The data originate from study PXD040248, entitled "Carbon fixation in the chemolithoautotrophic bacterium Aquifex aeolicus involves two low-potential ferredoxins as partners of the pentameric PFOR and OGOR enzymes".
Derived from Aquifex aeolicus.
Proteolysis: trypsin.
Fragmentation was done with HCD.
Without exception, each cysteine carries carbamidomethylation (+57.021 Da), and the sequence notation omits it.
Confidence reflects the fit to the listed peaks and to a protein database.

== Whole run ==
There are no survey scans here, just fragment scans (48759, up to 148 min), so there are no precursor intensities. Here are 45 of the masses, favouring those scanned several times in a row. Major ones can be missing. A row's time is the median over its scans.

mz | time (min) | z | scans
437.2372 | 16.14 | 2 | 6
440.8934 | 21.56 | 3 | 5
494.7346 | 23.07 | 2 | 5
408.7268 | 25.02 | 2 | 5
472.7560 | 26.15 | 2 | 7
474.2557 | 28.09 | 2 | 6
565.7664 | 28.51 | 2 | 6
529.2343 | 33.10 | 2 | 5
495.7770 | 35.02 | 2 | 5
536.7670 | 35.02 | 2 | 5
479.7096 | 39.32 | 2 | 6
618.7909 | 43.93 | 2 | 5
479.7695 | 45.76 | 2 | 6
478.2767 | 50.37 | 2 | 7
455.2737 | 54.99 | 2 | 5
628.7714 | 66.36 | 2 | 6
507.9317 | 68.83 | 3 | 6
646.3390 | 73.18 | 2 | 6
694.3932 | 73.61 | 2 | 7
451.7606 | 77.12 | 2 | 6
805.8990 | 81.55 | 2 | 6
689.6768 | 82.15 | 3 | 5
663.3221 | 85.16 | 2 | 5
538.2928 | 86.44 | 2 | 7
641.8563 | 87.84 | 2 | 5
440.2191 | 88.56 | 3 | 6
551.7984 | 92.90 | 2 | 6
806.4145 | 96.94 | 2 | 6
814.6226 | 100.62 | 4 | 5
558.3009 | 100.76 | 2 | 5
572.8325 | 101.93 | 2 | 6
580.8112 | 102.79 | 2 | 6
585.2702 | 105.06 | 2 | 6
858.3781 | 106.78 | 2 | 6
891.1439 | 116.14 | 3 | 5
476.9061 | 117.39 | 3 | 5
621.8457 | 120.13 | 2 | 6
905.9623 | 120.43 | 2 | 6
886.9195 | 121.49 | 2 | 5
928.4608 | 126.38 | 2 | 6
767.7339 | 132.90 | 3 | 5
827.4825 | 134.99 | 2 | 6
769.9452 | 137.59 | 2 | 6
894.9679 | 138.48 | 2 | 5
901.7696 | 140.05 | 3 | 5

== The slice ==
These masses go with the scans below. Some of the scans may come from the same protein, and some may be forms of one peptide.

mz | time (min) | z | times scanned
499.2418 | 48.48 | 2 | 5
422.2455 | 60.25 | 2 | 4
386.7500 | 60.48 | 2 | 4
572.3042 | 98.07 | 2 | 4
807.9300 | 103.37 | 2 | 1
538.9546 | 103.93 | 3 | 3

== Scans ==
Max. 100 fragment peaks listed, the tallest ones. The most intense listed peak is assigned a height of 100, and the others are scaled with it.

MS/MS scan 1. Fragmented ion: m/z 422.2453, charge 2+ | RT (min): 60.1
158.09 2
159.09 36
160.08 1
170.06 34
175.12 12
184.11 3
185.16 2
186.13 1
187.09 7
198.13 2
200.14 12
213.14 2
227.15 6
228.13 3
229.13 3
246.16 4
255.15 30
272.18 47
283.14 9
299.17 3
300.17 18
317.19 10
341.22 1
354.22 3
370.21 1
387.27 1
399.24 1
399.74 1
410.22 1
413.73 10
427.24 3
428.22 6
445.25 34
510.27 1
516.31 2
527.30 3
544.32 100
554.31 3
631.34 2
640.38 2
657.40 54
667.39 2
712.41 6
Best candidate: WLVQAAR
Confidence: 0.99
From: Small ribosomal subunit protein uS7B (rpsG2, O66944) (or a close relative)
Peak annotations:
ion	m/z
y1-NH3	158.09
W immonium	159.09
y1	175.12
internal-VQ	228.13
y2-NH3	229.13
y2	246.16
a2	272.18
internal-VQA	299.17
b2	300.17
y3	317.19
internal-LVQ	341.22
internal-VQAA	370.21
b3	399.24
parent-NH3++	413.73
y4-H2O	427.24
y4-NH3	428.22
y4	445.25
b4-NH3	510.27
b4	527.30
y5	544.32
y6-NH3	640.38
y6	657.40

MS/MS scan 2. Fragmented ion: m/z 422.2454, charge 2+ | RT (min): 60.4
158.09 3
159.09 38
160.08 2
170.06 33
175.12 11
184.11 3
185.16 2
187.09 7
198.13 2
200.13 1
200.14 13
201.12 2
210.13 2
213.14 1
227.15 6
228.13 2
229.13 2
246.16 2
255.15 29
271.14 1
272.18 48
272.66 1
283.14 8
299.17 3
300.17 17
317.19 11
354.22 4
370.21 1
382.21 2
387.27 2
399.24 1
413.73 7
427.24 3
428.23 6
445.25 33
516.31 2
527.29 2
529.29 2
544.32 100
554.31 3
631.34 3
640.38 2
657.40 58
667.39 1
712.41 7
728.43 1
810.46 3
The same precursor as scan 1 and at about the same time. Recurring here: scan 1's b3, b4, y1, y2, y3, y4, y5 and y6.
Best candidate: WLVQAAR
Confidence: 0.99
From: Small ribosomal subunit protein uS7B (rpsG2, O66944) (or a close relative)
Peak annotations:
ion	m/z
y1-NH3	158.09
W immonium	159.09
y1	175.12
internal-VQ	228.13
y2-NH3	229.13
y2	246.16
internal-QAA	271.14
a2	272.18
y5++	272.66
internal-VQA	299.17
b2	300.17
y3	317.19
internal-VQAA	370.21
b3	399.24
parent-NH3++	413.73
y4-H2O	427.24
y4-NH3	428.23
y4	445.25
b4	527.29
y5	544.32
y6-NH3	640.38
y6	657.40

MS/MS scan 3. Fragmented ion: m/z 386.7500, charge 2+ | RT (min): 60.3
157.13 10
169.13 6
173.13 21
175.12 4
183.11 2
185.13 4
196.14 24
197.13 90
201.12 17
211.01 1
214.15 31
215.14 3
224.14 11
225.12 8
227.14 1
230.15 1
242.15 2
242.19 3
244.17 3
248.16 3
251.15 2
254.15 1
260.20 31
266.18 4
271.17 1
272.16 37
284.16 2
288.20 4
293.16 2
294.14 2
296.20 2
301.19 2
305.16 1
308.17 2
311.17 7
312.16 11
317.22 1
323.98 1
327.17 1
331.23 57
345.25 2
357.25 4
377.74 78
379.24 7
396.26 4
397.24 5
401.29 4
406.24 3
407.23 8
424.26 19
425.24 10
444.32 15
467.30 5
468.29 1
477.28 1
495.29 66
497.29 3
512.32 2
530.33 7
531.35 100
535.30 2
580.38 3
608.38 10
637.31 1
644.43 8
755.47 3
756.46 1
Best candidate: QISLAIK
Confidence: 0.50
Alternative assignments: QLSIAIK - 0.50
The I/L forms fit the peaks equally well.
From: Small ribosomal subunit protein uS7B (rpsG2, O66944) (or a close relative)
Peak annotations, taking the likeliest candidate:
ion	m/z
internal-LA-CO	157.13
internal-IS-CO	173.13
internal-IS-H2O	183.11
internal-LA	185.13
internal-IS	201.12
a2	214.15
b2-H2O	224.14
b2-NH3	225.12
b2	242.15
y2-H2O	242.19
y2	260.20
y5++	266.18
internal-SLA	272.16
a3	301.19
b3-H2O	311.17
b3-NH3	312.16
y3	331.23
parent-H2O++	377.74
b4-H2O	424.26
b4-NH3	425.24
y4	444.32
b5-H2O	495.29
y5	531.35
b6-H2O	608.38
y6	644.43

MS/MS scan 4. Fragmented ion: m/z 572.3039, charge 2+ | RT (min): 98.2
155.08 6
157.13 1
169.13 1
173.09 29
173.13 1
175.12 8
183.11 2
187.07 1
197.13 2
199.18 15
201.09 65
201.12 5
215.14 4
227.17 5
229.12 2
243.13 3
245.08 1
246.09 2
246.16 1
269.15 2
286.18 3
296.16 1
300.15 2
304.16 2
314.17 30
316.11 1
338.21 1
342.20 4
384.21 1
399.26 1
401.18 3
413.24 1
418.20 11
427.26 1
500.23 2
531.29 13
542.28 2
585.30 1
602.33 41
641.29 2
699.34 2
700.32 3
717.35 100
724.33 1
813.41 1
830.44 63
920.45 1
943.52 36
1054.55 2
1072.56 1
Best candidate: AELLDALNER
Confidence: 0.99
From: Small ribosomal subunit protein uS7B (rpsG2, O66944) (or a close relative)
Peak annotations:
ion	m/z
a2	173.09
y1	175.12
internal-DA	187.07
internal-LL-CO	199.18
b2	201.09
internal-LD-CO	201.12
internal-EL-CO	215.14
internal-LL	227.17
internal-LD	229.12
internal-EL	243.13
a3	286.18
b3-H2O	296.16
internal-LDA	300.15
y2	304.16
b3	314.17
internal-LLD	342.20
a4	399.26
y3-NH3	401.18
internal-LLDA	413.24
y3	418.20
b4	427.26
y4	531.29
b5	542.28
y5-NH3	585.30
y5	602.33
y6-H2O	699.34
y6-NH3	700.32
y6	717.35
y7-NH3	813.41
y7	830.44
y8	943.52
y9-H2O	1054.55
y9	1072.56

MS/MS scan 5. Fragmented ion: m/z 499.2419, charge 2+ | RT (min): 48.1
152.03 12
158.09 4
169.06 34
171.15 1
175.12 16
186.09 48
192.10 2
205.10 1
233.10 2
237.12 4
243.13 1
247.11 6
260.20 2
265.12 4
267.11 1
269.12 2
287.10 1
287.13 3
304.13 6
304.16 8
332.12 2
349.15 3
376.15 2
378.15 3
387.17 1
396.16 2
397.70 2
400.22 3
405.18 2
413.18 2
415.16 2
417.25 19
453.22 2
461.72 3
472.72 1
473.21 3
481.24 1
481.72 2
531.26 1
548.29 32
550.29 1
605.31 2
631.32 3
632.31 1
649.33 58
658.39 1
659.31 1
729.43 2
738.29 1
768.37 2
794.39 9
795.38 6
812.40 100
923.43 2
Best candidate: GQYTMIER
Confidence: 0.99
From: Small ribosomal subunit protein uS7B (rpsG2, O66944)
Peak annotations:
ion	m/z
a2	158.09
b2-NH3	169.06
y1	175.12
b2	186.09
internal-TM-CO	205.10
internal-TM	233.10
internal-YT-CO	237.12
internal-IE	243.13
internal-YT-H2O	247.11
internal-YT	265.12
y2-NH3	287.13
y2	304.16
b3-NH3	332.12
b3	349.15
internal-YTM-H2O	378.15
internal-YTM	396.16
y6-H2O++	397.70
y3-NH3	400.22
y3	417.25
y7-H2O++	461.72
y4-NH3	531.26
y4	548.29
y5-H2O	631.32
y5-NH3	632.31
y5	649.33
y6-H2O	794.39
y6-NH3	795.38
y6	812.40
y7-NH3	923.43

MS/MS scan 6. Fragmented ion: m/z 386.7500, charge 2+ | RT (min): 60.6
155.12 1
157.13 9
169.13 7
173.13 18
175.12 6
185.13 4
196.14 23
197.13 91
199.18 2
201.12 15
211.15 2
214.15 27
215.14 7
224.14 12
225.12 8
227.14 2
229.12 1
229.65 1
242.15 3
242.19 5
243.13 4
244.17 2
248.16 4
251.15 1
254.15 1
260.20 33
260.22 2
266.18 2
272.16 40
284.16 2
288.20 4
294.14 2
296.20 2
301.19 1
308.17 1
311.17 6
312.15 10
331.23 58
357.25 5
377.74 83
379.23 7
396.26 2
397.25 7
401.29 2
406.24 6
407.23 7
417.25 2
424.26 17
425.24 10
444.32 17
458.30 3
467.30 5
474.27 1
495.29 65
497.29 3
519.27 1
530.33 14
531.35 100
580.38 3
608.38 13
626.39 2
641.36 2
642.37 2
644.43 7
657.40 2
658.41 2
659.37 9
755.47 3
Best candidate: QISLAIK
Confidence: 0.50
Alternative assignments: QLSIAIK - 0.50
The I/L forms fit the peaks equally well.
From: Small ribosomal subunit protein uS7B (rpsG2, O66944) (or a close relative)
Peak annotations, taking the likeliest candidate:
ion	m/z
internal-LA-CO	157.13
internal-IS-CO	173.13
internal-LA	185.13
internal-IS	201.12
a2	214.15
b2-H2O	224.14
b2-NH3	225.12
b2	242.15
y2-H2O	242.19
internal-SLA-H2O	254.15
y2	260.20
y5++	266.18
internal-SLA	272.16
a3	301.19
b3-H2O	311.17
b3-NH3	312.15
y3	331.23
parent-H2O++	377.74
b4-H2O	424.26
b4-NH3	425.24
y4	444.32
b5-H2O	495.29
y5	531.35
b6-H2O	608.38
b6	626.39
y6	644.43

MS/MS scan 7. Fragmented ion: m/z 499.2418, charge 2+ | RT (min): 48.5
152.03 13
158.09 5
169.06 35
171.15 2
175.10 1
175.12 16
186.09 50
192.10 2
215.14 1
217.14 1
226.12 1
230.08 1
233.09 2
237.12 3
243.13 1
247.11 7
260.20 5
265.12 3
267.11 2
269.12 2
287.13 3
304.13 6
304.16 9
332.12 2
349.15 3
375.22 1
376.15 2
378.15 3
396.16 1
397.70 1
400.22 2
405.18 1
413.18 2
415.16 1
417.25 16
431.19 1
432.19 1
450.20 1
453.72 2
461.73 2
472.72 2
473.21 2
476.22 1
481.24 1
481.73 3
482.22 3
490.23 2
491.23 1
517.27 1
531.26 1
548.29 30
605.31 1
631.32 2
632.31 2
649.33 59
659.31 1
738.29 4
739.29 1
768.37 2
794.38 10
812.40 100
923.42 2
The same precursor as scan 5 and at about the same time. Shared peaks include scan 5's b2, b3, y1, y2, y3, y4, y5 and y6.
Best candidate: GQYTMIER
Confidence: 0.99
From: Small ribosomal subunit protein uS7B (rpsG2, O66944)
Peak annotations:
ion	m/z
a2	158.09
b2-NH3	169.06
y1	175.12
b2	186.09
internal-IE-CO	215.14
internal-TM	233.09
internal-YT-CO	237.12
internal-IE	243.13
internal-YT-H2O	247.11
internal-YT	265.12
y2-NH3	287.13
y2	304.16
b3-NH3	332.12
b3	349.15
internal-YTM-H2O	378.15
internal-YTM	396.16
y6-H2O++	397.70
y3-NH3	400.22
y3	417.25
b4-H2O	432.19
b4	450.20
y7-H2O++	461.73
parent-H2O++	490.23
y4-NH3	531.26
y4	548.29
y5-H2O	631.32
y5-NH3	632.31
y5	649.33
y6-H2O	794.38
y6	812.40
y7-NH3	923.42

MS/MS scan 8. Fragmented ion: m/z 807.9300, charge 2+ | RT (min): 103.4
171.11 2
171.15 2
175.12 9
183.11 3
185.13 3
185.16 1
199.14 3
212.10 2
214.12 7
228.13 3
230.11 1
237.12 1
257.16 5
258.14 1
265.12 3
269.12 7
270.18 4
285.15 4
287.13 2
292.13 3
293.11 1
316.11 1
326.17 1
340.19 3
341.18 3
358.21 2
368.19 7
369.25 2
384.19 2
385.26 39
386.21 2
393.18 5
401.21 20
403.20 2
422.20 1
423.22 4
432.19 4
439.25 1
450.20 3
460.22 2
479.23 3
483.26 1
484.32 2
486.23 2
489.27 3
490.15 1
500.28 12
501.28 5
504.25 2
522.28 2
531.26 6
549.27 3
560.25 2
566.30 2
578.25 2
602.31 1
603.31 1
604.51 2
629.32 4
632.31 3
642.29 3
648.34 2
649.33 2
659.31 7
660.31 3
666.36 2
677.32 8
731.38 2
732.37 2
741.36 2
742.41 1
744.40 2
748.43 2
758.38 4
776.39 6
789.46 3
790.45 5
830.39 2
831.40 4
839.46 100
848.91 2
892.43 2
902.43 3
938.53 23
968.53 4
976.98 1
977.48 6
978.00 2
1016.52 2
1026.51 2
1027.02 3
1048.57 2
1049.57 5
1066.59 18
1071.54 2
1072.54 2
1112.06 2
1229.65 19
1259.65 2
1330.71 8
Best candidate: VGGATYQVPIEVPER
Confidence: 0.99
From: Small ribosomal subunit protein uS7B (rpsG2, O66944) (or a close relative)
Peak annotations:
ion	m/z
y1	175.12
internal-GAT-H2O	212.10
b3	214.12
internal-QV	228.13
internal-GAT	230.11
internal-TY-CO	237.12
a4	257.16
internal-TY	265.12
b4	285.15
y2-NH3	287.13
internal-YQ	292.13
internal-EVP	326.17
b5-H2O	368.19
y3-NH3	384.19
internal-TYQ	393.18
y3	401.21
internal-VPIE	439.25
y4	500.28
b6-H2O	531.26
b6	549.27
y5	629.32
a7	649.33
b7-H2O	659.31
b7	677.32
y6	742.41
b8	776.39
y7	839.46
y8	938.53
y9-H2O	1048.57
y9-NH3	1049.57
y9	1066.59
y10	1229.65
y11	1330.71

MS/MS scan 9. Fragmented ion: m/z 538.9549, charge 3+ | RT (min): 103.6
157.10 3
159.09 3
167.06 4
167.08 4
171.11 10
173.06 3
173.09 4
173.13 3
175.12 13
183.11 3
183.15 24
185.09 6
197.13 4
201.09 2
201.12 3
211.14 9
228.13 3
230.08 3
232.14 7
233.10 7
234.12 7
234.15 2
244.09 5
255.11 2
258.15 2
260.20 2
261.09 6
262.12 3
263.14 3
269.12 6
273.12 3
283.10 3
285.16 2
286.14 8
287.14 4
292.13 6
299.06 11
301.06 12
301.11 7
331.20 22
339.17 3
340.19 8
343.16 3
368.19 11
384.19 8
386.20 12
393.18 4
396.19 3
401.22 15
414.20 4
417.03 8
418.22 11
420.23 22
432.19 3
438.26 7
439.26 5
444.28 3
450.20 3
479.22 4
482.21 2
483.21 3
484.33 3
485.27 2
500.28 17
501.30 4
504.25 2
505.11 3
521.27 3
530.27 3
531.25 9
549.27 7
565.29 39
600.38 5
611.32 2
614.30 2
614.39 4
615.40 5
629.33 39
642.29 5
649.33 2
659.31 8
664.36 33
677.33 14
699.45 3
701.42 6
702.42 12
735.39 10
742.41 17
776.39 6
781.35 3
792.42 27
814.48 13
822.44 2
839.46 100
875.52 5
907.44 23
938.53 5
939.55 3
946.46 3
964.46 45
Same neutral mass as scan 8, at another charge and at about the same time. Recurring here: scan 8's b8, y1, y3, y4, y5, y6, y7 and y8.
Best candidate: VGGATYQVPIEVPER
Confidence: 0.99
From: Small ribosomal subunit protein uS7B (rpsG2, O66944) (or a close relative)
Peak annotations:
ion	m/z
b2	157.10
y1	175.12
b4	285.16
y2-NH3	287.14
internal-PIE	340.19
b5-H2O	368.19
y3-NH3	384.19
b5	386.20
internal-TYQ	393.18
y3	401.22
y7++	420.23
internal-VPIE	439.26
y4	500.28
a6	521.27
b6-H2O	531.25
b6	549.27
y5-H2O	611.32
y5	629.33
a7	649.33
b7-H2O	659.31
b7	677.33
y6	742.41
b8	776.39
y7-NH3	822.44
y7	839.46
y8	938.53

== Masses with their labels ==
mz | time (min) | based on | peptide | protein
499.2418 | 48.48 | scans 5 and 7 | GQYTMIER | rpsG2
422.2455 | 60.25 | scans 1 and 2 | WLVQAAR | rpsG2 (or a close relative)
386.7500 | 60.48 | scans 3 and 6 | QISLAIK (I or L uncertain) | rpsG2 (or a close relative)
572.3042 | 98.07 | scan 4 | AELLDALNER | rpsG2 (or a close relative)
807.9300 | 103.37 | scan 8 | VGGATYQVPIEVPER | rpsG2 (or a close relative)
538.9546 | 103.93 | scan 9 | VGGATYQVPIEVPER | rpsG2 (or a close relative)

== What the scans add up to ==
- Scans 1, 2, 3, 4, 5, 6, 7, 8 and 9: 5 peptides of Small ribosomal subunit protein uS7B (rpsG2, O66944). These scans cover residues 80-94, 96-109, 116-123 and 126-135 of its 160 residues. 4 of the peptides could also come from a close relative.